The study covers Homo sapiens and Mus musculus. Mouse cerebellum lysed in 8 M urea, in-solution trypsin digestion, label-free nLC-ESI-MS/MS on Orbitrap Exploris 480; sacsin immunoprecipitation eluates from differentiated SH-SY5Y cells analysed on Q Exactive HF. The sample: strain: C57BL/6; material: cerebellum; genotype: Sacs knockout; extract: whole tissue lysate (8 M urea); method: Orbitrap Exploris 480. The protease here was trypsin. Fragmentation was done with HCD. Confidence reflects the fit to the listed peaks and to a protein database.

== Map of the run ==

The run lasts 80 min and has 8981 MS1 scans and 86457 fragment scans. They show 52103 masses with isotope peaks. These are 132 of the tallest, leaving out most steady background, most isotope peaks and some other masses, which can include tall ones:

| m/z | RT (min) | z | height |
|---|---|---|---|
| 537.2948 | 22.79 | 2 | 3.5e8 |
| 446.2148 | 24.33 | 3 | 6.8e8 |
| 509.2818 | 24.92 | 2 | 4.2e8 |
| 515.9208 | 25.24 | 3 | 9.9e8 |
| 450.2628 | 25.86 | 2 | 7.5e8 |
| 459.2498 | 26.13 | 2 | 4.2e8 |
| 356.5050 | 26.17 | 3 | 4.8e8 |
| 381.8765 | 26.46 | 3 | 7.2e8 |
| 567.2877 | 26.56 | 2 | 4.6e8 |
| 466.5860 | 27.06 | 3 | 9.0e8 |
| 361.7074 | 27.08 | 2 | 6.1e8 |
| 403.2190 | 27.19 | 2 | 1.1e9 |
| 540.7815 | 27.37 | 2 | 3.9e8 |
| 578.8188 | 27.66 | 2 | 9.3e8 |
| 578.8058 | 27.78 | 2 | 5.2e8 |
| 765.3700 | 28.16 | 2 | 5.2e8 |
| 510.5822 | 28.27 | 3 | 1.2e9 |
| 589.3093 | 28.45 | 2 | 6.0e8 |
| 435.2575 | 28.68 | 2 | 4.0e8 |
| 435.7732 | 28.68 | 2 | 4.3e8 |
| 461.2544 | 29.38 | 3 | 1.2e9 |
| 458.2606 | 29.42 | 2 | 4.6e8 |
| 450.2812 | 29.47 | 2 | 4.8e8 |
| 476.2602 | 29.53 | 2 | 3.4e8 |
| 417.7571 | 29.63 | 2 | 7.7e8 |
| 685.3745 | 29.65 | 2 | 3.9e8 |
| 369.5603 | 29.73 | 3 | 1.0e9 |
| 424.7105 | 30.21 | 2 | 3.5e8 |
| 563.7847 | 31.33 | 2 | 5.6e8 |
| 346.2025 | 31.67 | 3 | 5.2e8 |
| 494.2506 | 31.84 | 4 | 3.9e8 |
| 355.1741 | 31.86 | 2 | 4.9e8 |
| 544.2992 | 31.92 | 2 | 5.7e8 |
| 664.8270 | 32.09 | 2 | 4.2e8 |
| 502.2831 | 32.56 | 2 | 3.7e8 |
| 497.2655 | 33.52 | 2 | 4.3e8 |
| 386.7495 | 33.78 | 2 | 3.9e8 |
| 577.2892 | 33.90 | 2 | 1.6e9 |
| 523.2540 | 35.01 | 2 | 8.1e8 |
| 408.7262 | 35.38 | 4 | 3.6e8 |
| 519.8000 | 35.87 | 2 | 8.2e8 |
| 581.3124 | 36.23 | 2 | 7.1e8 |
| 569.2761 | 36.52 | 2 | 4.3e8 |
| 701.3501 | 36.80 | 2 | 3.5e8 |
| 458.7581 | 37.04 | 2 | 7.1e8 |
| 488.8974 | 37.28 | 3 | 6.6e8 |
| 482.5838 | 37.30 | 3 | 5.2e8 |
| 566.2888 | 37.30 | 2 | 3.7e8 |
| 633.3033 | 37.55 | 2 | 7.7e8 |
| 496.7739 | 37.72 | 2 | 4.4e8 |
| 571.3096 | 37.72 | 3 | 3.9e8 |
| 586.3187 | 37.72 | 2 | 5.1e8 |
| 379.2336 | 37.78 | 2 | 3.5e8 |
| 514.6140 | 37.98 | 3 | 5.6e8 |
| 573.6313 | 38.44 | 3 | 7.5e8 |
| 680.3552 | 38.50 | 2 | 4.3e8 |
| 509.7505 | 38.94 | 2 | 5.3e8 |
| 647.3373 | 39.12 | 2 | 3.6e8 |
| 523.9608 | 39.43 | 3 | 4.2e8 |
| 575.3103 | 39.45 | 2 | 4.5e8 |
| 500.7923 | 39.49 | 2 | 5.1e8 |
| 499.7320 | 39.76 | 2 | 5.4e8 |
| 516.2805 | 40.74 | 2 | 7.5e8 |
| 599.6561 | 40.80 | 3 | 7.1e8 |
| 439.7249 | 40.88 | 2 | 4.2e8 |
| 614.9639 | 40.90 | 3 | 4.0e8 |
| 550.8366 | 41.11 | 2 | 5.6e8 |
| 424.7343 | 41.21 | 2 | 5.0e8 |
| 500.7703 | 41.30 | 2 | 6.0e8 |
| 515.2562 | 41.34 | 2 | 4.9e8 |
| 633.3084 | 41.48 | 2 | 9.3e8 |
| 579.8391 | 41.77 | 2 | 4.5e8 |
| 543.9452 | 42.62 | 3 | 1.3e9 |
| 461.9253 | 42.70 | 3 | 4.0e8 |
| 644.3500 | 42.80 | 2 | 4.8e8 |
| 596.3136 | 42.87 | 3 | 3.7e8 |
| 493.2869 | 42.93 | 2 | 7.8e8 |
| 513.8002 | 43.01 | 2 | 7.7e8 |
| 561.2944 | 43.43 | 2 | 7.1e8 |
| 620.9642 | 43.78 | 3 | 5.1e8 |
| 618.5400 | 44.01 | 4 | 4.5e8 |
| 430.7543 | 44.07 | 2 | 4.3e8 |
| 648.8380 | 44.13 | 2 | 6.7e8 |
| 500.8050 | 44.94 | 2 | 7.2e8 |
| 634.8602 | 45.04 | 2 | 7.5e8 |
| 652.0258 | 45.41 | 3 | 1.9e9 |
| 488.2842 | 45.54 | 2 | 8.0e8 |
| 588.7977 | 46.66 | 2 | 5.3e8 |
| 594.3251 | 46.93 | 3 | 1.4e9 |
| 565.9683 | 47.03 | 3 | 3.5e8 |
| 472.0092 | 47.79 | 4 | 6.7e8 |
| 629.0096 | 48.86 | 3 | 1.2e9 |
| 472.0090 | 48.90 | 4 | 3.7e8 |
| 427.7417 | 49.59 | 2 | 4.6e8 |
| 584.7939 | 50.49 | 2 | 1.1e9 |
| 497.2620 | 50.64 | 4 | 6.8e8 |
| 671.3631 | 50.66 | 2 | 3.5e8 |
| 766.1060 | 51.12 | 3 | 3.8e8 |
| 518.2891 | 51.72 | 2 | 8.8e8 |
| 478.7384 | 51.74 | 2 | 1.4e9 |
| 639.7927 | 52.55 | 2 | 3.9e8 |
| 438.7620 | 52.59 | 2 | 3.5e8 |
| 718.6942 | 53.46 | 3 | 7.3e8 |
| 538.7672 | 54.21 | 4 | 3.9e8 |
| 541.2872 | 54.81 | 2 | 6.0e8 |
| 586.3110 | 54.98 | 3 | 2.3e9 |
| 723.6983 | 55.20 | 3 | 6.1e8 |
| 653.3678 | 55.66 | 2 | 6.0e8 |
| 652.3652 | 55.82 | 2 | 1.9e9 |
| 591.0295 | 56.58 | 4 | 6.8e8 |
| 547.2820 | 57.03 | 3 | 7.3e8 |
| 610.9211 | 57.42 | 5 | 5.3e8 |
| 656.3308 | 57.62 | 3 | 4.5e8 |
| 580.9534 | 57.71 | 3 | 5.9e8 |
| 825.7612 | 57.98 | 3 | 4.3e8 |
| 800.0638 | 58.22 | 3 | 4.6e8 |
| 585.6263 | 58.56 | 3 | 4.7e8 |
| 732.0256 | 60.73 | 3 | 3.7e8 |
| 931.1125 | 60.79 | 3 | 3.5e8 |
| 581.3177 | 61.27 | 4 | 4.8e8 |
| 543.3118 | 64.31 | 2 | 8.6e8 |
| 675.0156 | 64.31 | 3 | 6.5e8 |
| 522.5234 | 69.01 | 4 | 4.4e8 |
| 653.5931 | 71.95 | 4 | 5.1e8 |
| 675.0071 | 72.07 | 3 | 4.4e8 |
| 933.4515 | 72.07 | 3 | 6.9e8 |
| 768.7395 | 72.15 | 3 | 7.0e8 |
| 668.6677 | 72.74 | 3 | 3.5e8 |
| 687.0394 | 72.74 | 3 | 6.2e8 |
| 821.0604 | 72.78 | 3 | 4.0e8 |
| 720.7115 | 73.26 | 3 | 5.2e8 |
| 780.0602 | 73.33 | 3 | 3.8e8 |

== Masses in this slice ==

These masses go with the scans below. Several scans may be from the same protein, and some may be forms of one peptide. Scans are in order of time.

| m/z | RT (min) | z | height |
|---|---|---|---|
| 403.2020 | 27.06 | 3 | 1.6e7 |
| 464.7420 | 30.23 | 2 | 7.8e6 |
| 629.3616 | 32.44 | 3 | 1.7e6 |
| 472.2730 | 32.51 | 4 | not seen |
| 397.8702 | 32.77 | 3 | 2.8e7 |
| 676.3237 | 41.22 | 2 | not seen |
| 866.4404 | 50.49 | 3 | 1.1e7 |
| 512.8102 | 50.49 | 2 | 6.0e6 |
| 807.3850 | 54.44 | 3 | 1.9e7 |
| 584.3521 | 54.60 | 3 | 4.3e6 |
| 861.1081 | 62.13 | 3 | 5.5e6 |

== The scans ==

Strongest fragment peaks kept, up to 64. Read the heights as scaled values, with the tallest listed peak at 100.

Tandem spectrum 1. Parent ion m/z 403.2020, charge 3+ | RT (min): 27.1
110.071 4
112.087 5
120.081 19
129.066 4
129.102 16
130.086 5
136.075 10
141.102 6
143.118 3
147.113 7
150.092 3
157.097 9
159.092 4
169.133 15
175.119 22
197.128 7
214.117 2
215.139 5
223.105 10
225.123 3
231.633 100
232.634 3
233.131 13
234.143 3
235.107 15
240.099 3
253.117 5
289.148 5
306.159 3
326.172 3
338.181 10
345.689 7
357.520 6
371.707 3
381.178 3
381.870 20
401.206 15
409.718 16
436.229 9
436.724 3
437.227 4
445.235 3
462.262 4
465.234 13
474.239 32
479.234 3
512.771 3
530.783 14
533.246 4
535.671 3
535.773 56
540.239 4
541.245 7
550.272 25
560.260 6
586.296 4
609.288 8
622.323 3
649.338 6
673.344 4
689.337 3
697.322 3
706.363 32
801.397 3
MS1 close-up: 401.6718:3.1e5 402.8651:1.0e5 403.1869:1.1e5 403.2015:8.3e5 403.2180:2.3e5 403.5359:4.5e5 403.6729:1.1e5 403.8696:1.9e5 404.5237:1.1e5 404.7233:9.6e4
Fragment ions: 175.119 (y1) | 462.262 (y3) | 231.633 (y3^2+) | 289.148 (y4^2+) | 345.689 (y5^2+) | 409.718 (y6^2+) | 474.239 (y7^2+) | 530.783 (y8^2+) | 445.235 (y3-NH3) | 560.260 (y4-NH3) | 673.344 (y5-NH3) | 801.397 (y6-NH3) | 401.206 (y6-NH3^2+) | 465.234 (y7-H2O^2+) | 197.128 (b2-CH4SO) | 326.172 (b3-CH4SO) | 233.131 (a2) | 381.870 (p-CH4SO^3+) | 112.087 (Imm-R-NH3)
Candidates: {"M[Oxidation]LEQLDMRR": "very strong, 99%"}
From: Spliceosome RNA helicase Ddx39b (Ddx39b, Q9Z1N5) (or a close relative)
Probably mixed in: VGVNGFGR (2+), giving 157.097 (b2) | 436.229 (y4) | 550.272 (y5) | 649.338 (y6) | 706.363 (y7)

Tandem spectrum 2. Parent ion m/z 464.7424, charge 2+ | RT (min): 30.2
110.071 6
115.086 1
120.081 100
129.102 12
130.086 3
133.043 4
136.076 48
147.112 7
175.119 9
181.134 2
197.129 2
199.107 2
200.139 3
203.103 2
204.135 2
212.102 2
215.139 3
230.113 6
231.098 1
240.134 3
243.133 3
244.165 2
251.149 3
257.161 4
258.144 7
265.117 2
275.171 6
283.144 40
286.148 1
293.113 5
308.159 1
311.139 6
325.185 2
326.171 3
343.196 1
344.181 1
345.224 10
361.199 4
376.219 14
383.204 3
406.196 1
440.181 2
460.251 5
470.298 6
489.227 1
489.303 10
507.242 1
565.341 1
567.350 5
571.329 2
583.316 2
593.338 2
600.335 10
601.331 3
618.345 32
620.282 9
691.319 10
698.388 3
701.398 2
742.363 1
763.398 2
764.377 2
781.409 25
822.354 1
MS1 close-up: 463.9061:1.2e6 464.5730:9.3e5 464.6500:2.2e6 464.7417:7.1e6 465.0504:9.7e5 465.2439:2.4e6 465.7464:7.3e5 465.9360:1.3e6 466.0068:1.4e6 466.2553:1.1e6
Fragment ions: 147.112 (y1) | 275.171 (y2) | 376.219 (y3) | 489.303 (y4) | 618.345 (y5) | 781.409 (y6) | 311.139 (b2) | 440.181 (b3) | 129.102 (y1-H2O) | 130.086 (y1-NH3) | 257.161 (y2-H2O) | 258.144 (y2-NH3) | 600.335 (y5-H2O) | 763.398 (y6-H2O) | 283.144 (a2) | 197.129 (internal-LT-H2O) | 212.102 (internal-TQ-H2O) | 215.139 (internal-LT) | 230.113 (internal-TQ) | 243.133 (internal-EL) | 265.117 (internal-YE-CO) | 293.113 (internal-YE) | 325.185 (internal-LTQ-H2O) | 326.171 (internal-ELT-H2O) | 343.196 (internal-LTQ) | 344.181 (internal-ELT) | 406.196 (internal-YEL) | 507.242 (internal-YELT) | 120.081 (Imm-F) | 136.076 (Imm-Y)
Candidates: {"FYELTQK": "very strong, 99%"}
From: 1-phosphatidylinositol 4,5-bisphosphate phosphodiesterase (Plcb4, Q91UZ1)
Probably mixed in: KVIEPMAC[Carbamidomethyl]DGLR (3+), giving 175.119 (y1) | 345.224 (y3) | 460.251 (y4) | 470.298 (b4) | 567.350 (b5) | 620.282 (y5) | 691.319 (y6) | 698.388 (b6) | 822.354 (y7)

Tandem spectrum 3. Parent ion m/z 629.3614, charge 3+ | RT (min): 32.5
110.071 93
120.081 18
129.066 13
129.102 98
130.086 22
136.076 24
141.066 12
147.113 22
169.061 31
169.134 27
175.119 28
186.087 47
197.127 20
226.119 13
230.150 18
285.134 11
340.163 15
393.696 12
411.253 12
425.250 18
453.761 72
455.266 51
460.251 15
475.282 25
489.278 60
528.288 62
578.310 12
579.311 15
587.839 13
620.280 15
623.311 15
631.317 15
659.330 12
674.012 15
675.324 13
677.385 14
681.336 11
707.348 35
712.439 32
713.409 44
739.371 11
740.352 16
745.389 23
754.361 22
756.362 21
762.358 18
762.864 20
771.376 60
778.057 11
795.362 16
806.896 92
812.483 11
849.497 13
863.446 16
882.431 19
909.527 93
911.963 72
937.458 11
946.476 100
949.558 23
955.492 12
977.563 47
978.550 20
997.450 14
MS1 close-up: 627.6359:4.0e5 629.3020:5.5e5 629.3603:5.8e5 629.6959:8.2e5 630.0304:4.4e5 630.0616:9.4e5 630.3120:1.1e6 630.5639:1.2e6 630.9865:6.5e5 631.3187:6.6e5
Fragment ions: 175.119 (y1) | 528.288 (y5) | 713.409 (y7) | 812.483 (y8) | 909.527 (y9) | 455.266 (y9^2+) | 712.439 (b6) | 849.497 (b7) | 425.250 (b7^2+) | 453.761 (b8^2+) | 977.563 (b9) | 489.278 (b9^2+) | 579.311 (y12-NH3^2+) | 197.127 (b2-H2O) | 949.558 (a9) | 226.119 (internal-GAP) | 110.071 (Imm-H)
Candidates: {"TLRDLIHGAPVGKPAANR": "strong, 90%"}
From: Structural maintenance of chromosomes protein 1A (Smc1a, Q9CU62)

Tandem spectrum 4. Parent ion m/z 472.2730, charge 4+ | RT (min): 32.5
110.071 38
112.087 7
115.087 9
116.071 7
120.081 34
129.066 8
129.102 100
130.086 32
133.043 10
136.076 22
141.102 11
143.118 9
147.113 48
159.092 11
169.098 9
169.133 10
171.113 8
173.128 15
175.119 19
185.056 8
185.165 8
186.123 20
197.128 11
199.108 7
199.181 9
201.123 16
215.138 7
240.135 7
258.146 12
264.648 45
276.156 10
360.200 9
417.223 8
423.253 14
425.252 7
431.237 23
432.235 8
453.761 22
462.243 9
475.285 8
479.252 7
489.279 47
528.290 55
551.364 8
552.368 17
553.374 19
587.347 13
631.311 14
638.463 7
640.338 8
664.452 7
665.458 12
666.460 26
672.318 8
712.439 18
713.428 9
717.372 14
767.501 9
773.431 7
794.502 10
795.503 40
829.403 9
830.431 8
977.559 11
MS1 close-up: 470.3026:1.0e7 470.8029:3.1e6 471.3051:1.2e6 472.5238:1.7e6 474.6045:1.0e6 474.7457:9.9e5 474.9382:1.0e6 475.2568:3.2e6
The same neutral mass as scan 3, in a different charge state and at about the same time. Recurring here: that scan's b6, b7^2+, b8^2+, b9, b9^2+, y1 and y5.
Fragment ions: 175.119 (y1) | 360.200 (y3) | 431.237 (y4) | 528.290 (y5) | 264.648 (y5^2+) | 215.138 (b2) | 186.123 (b3^2+) | 712.439 (b6) | 425.252 (b7^2+) | 453.761 (b8^2+) | 977.559 (b9) | 489.279 (b9^2+) | 587.347 (b11^2+) | 197.128 (b2-H2O) | 240.135 (internal-PAA) | 110.071 (Imm-H) | 112.087 (Imm-R-NH3)
Candidates: {"TLRDLIHGAPVGKPAANR": "very strong, 99%"}
From: Structural maintenance of chromosomes protein 1A (Smc1a, Q9CU62)

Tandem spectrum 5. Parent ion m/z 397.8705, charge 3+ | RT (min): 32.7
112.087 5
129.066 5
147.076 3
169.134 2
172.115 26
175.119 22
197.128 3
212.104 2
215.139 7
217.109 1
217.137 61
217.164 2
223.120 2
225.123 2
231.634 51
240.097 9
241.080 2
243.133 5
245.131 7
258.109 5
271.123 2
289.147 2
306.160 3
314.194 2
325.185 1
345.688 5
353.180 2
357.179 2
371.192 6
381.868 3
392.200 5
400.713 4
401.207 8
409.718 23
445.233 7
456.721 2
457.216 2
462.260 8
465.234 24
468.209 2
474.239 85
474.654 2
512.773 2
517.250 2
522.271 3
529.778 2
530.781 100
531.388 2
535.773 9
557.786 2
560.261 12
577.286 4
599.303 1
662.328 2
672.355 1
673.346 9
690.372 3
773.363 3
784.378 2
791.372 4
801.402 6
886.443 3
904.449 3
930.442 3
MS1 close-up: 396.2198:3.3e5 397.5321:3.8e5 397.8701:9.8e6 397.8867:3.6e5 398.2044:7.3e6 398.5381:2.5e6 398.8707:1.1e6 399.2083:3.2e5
Against scan 1, the neutral mass is about 15.99 Da lighter. Shared peaks include that scan's y1, y3, y3^2+, y4^2+, y5^2+, y6^2+, y7^2+ and y8^2+.
Fragment ions: 175.119 (y1) | 462.260 (y3) | 231.634 (y3^2+) | 577.286 (y4) | 289.147 (y4^2+) | 690.372 (y5) | 345.688 (y5^2+) | 409.718 (y6^2+) | 474.239 (y7^2+) | 530.781 (y8^2+) | 245.131 (b2) | 314.194 (y2-NH3) | 445.233 (y3-NH3) | 223.120 (y3-NH3^2+) | 560.261 (y4-NH3) | 672.355 (y5-H2O) | 673.346 (y5-NH3) | 801.402 (y6-NH3) | 400.713 (y6-H2O^2+) | 401.207 (y6-NH3^2+) | 930.442 (y7-NH3) | 465.234 (y7-H2O^2+) | 522.271 (y8-NH3^2+) | 217.137 (a2) | 215.139 (internal-LE-CO) | 225.123 (internal-LE-H2O) | 240.097 (internal-EQ-H2O) | 243.133 (internal-LE) | 258.109 (internal-EQ) | 353.180 (internal-LEQ-H2O) | 357.179 (internal-QLD) | 371.192 (internal-LEQ) | 112.087 (Imm-R-NH3)
Candidates: {"MLEQLDMRR": "very strong, 99%"}
From: Spliceosome RNA helicase Ddx39b (Ddx39b, Q9Z1N5) (or a close relative)

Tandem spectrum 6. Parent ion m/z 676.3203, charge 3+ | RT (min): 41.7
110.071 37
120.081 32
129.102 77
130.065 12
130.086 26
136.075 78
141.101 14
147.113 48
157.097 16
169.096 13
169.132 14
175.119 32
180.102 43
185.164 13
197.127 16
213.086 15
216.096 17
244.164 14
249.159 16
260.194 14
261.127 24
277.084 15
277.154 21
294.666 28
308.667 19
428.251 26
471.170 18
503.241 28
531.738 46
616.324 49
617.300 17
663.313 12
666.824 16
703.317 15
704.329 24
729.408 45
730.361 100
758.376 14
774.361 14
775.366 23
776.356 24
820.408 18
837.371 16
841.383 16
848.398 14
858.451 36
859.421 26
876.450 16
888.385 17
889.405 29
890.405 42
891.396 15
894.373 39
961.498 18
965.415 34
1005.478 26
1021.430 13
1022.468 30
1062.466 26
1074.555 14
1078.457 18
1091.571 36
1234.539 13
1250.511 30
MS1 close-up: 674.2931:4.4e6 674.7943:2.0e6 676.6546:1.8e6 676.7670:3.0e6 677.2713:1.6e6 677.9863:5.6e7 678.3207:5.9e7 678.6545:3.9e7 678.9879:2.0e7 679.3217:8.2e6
Fragment ions: 147.113 (y1) | 260.194 (y2) | 730.361 (y6) | 1022.468 (y8) | 503.241 (b4) | 616.324 (b5) | 308.667 (b5^2+) | 729.408 (b6) | 858.451 (b7) | 1005.478 (b8) | 129.102 (y1-H2O) | 130.086 (y1-NH3) | 891.396 (y14-H2O^2+) | 471.170 (internal-EPDE) | 136.075 (Imm-Y)
Candidates: {"RAM[Oxidation]QIIEM[Oxidation]YEPDEELK": "very strong, 99%"}
From: 1-phosphatidylinositol 4,5-bisphosphate phosphodiesterase (Plcb4, Q91UZ1)

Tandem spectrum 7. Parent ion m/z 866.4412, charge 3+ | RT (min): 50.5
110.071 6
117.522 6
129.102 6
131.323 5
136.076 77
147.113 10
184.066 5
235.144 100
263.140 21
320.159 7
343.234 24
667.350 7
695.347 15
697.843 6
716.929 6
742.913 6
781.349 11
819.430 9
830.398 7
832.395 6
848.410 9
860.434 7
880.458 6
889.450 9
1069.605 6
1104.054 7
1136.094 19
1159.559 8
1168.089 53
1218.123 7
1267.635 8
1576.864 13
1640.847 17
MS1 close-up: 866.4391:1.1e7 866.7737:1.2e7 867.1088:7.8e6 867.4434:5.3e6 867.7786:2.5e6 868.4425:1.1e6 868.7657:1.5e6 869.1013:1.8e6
Fragment ions: 147.113 (y1) | 343.234 (y3) | 819.430 (y7) | 1267.635 (y11) | 1640.847 (y14) | 889.450 (y15^2+) | 1104.054 (y19^2+) | 1168.089 (y21^2+) | 263.140 (b2) | 320.159 (b3) | 129.102 (y1-H2O) | 880.458 (y15-H2O^2+) | 1136.094 (y21-CH4SO^2+) | 1159.559 (y21-NH3^2+) | 235.144 (a2) | 860.434 (p-H2O^3+) | 110.071 (Imm-H) | 136.076 (Imm-Y)
Candidates: {"YVGATTNIHPYLSTM[Oxidation]INYAQPVK": "strong, 90%"}
From: 1-phosphatidylinositol 4,5-bisphosphate phosphodiesterase (Plcb4, Q91UZ1)

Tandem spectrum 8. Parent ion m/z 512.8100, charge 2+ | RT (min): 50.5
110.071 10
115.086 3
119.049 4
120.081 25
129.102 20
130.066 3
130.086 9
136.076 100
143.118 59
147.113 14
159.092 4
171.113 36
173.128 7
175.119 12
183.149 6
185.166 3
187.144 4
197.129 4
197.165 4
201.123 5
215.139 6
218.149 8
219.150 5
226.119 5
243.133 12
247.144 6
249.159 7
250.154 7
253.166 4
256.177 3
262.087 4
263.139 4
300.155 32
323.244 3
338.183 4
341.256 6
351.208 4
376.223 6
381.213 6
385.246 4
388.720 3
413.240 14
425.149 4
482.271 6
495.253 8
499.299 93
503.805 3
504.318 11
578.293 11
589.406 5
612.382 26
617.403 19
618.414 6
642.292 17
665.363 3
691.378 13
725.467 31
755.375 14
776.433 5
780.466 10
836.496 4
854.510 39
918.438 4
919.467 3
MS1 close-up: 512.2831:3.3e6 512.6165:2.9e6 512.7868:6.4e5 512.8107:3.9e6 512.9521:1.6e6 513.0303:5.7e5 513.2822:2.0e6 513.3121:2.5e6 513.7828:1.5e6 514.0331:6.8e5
Fragment ions: 175.119 (y1) | 499.299 (y4) | 250.154 (y4^2+) | 612.382 (y5) | 725.467 (y6) | 854.510 (y7) | 171.113 (b2) | 300.155 (b3) | 413.240 (b4) | 256.177 (y2-H2O) | 482.271 (y4-NH3) | 836.496 (y7-H2O) | 143.118 (a2) | 385.246 (a4) | 503.805 (p-H2O^2+) | 215.139 (internal-IE-CO) | 226.119 (internal-PQ) | 243.133 (internal-IE)
Candidates: {"GIELIPQVR": "very strong, 99%"}
From: 1-phosphatidylinositol 4,5-bisphosphate phosphodiesterase (Plcb4, Q91UZ1)

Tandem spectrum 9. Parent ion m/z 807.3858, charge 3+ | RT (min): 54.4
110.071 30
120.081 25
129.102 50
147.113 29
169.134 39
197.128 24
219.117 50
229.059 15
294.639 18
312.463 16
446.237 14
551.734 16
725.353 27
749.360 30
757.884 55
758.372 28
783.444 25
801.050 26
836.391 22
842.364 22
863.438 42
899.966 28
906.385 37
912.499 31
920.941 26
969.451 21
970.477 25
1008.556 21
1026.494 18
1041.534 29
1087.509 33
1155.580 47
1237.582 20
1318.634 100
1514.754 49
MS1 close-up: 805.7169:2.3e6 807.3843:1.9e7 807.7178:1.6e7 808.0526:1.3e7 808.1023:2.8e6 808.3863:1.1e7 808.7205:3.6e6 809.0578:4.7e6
Fragment ions: 147.113 (y1) | 783.444 (y6) | 912.499 (y7) | 1041.534 (y8) | 1155.580 (y9) | 1318.634 (y10) | 1514.754 (y12) | 757.884 (y12^2+) | 899.966 (y15^2+) | 1087.509 (y18^2+) | 725.353 (y18^3+) | 758.372 (y19^3+) | 906.385 (b8) | 129.102 (y1-H2O) | 749.360 (y12-NH3^2+) | 219.117 (a2) | 169.134 (internal-PV-CO) | 197.128 (internal-PV) | 120.081 (Imm-F)
Candidates: {"M[Oxidation]VM[Oxidation]NNGLNPVYNEESFVFRK": "strong, 90%"}
From: 1-phosphatidylinositol 4,5-bisphosphate phosphodiesterase (Plcb4, Q91UZ1)

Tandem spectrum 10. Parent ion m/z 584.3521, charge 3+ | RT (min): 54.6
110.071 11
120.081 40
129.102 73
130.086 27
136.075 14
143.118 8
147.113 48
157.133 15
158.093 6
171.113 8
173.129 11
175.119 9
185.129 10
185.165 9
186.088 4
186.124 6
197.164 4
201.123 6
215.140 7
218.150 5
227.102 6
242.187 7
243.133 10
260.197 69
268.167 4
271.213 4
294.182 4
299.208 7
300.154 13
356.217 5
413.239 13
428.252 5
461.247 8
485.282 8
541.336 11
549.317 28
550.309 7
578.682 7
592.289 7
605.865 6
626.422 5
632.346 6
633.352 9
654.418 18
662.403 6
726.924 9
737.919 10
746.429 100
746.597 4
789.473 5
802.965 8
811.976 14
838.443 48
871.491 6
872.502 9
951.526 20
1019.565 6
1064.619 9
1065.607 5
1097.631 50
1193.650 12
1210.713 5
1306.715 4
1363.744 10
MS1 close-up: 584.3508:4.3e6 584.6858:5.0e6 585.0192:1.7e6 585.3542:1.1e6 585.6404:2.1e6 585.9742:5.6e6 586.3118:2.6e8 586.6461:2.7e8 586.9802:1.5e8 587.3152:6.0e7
Fragment ions: 147.113 (y1) | 260.197 (y2) | 1097.631 (y9) | 549.317 (y9^2+) | 1210.713 (y10) | 605.865 (y10^2+) | 662.403 (y11^2+) | 726.924 (y12^2+) | 811.976 (y14^2+) | 186.124 (b2) | 299.208 (b3) | 428.252 (b4) | 541.336 (b5) | 654.418 (b6) | 746.429 (b13^2+) | 802.965 (b14^2+) | 129.102 (y1-H2O) | 130.086 (y1-NH3) | 242.187 (y2-H2O) | 737.919 (b13-NH3^2+) | 271.213 (a3) | 626.422 (a6) | 578.682 (p-NH3^3+) | 143.118 (internal-GI-CO) | 171.113 (internal-GI) | 215.140 (internal-IE-CO) | 243.133 (internal-IE) | 300.154 (internal-GIE) | 356.217 (internal-IEL) | 413.239 (internal-GIEL)
Candidates: {"KGIELIPQVRIEDLK": "very strong, 99%"}
From: 1-phosphatidylinositol 4,5-bisphosphate phosphodiesterase (Plcb4, Q91UZ1)

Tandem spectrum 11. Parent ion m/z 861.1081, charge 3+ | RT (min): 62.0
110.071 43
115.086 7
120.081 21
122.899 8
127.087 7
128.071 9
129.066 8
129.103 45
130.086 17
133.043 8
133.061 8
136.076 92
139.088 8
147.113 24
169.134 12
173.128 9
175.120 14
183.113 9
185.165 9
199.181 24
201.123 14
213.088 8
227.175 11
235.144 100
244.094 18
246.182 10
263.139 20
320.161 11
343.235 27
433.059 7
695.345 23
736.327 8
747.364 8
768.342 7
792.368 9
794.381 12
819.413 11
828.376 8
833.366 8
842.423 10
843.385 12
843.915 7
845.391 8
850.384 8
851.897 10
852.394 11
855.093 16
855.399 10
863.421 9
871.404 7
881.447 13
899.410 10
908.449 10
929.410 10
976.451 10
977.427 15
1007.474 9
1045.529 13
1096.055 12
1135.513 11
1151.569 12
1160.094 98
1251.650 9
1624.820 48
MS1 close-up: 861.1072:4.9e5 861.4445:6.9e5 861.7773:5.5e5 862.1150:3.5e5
Relative to scan 7, the neutral mass is about 16.00 Da lighter. Recurring here: scan 7's b2, b3, y1 and y3. Moved by the same mass, divided by the ion's charge: that scan's y11 to 1251.650, y14 to 1624.820, y15^2+ to 881.447, y19^2+ to 1096.055, y21^2+ to 1160.094.
Fragment ions: 147.113 (y1) | 246.182 (y2) | 343.235 (y3) | 1251.650 (y11) | 1624.820 (y14) | 881.447 (y15^2+) | 1045.529 (y18^2+) | 1096.055 (y19^2+) | 1160.094 (y21^2+) | 263.139 (b2) | 320.161 (b3) | 129.103 (y1-H2O) | 130.086 (y1-NH3) | 1151.569 (y21-NH3^2+) | 235.144 (a2) | 855.093 (p-H2O^3+) | 129.066 (internal-GA) | 173.128 (internal-LS-CO) | 183.113 (internal-LS-H2O) | 201.123 (internal-LS) | 110.071 (Imm-H) | 136.076 (Imm-Y)
Candidates: {"YVGATTNIHPYLSTMINYAQPVK": "strong, 90%"}
From: 1-phosphatidylinositol 4,5-bisphosphate phosphodiesterase (Plcb4, Q91UZ1)

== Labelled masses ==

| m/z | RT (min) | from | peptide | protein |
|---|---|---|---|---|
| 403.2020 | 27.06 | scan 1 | M[Oxidation]LEQLDMRR | Ddx39b (or a close relative) |
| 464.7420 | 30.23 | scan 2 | FYELTQK | Plcb4 |
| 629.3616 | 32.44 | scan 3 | TLRDLIHGAPVGKPAANR | Smc1a |
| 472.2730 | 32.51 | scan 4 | TLRDLIHGAPVGKPAANR | Smc1a |
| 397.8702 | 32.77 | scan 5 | MLEQLDMRR | Ddx39b (or a close relative) |
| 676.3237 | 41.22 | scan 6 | RAM[Oxidation]QIIEM[Oxidation]YEPDEELK | Plcb4 |
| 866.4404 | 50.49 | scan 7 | YVGATTNIHPYLSTM[Oxidation]INYAQPVK | Plcb4 |
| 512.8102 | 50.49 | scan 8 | GIELIPQVR | Plcb4 |
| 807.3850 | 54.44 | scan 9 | M[Oxidation]VM[Oxidation]NNGLNPVYNEESFVFRK | Plcb4 |
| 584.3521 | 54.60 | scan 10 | KGIELIPQVRIEDLK | Plcb4 |
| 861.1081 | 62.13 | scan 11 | YVGATTNIHPYLSTMINYAQPVK | Plcb4 |

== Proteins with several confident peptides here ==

- Scans 2, 6, 7, 8, 9, 10 and 11: 6 peptides of 1-phosphatidylinositol 4,5-bisphosphate phosphodiesterase (Plcb4, Q91UZ1). These scans cover residues 209-215, 267-282, 554-576, 742-761 and 909-923 of its 1175 residues.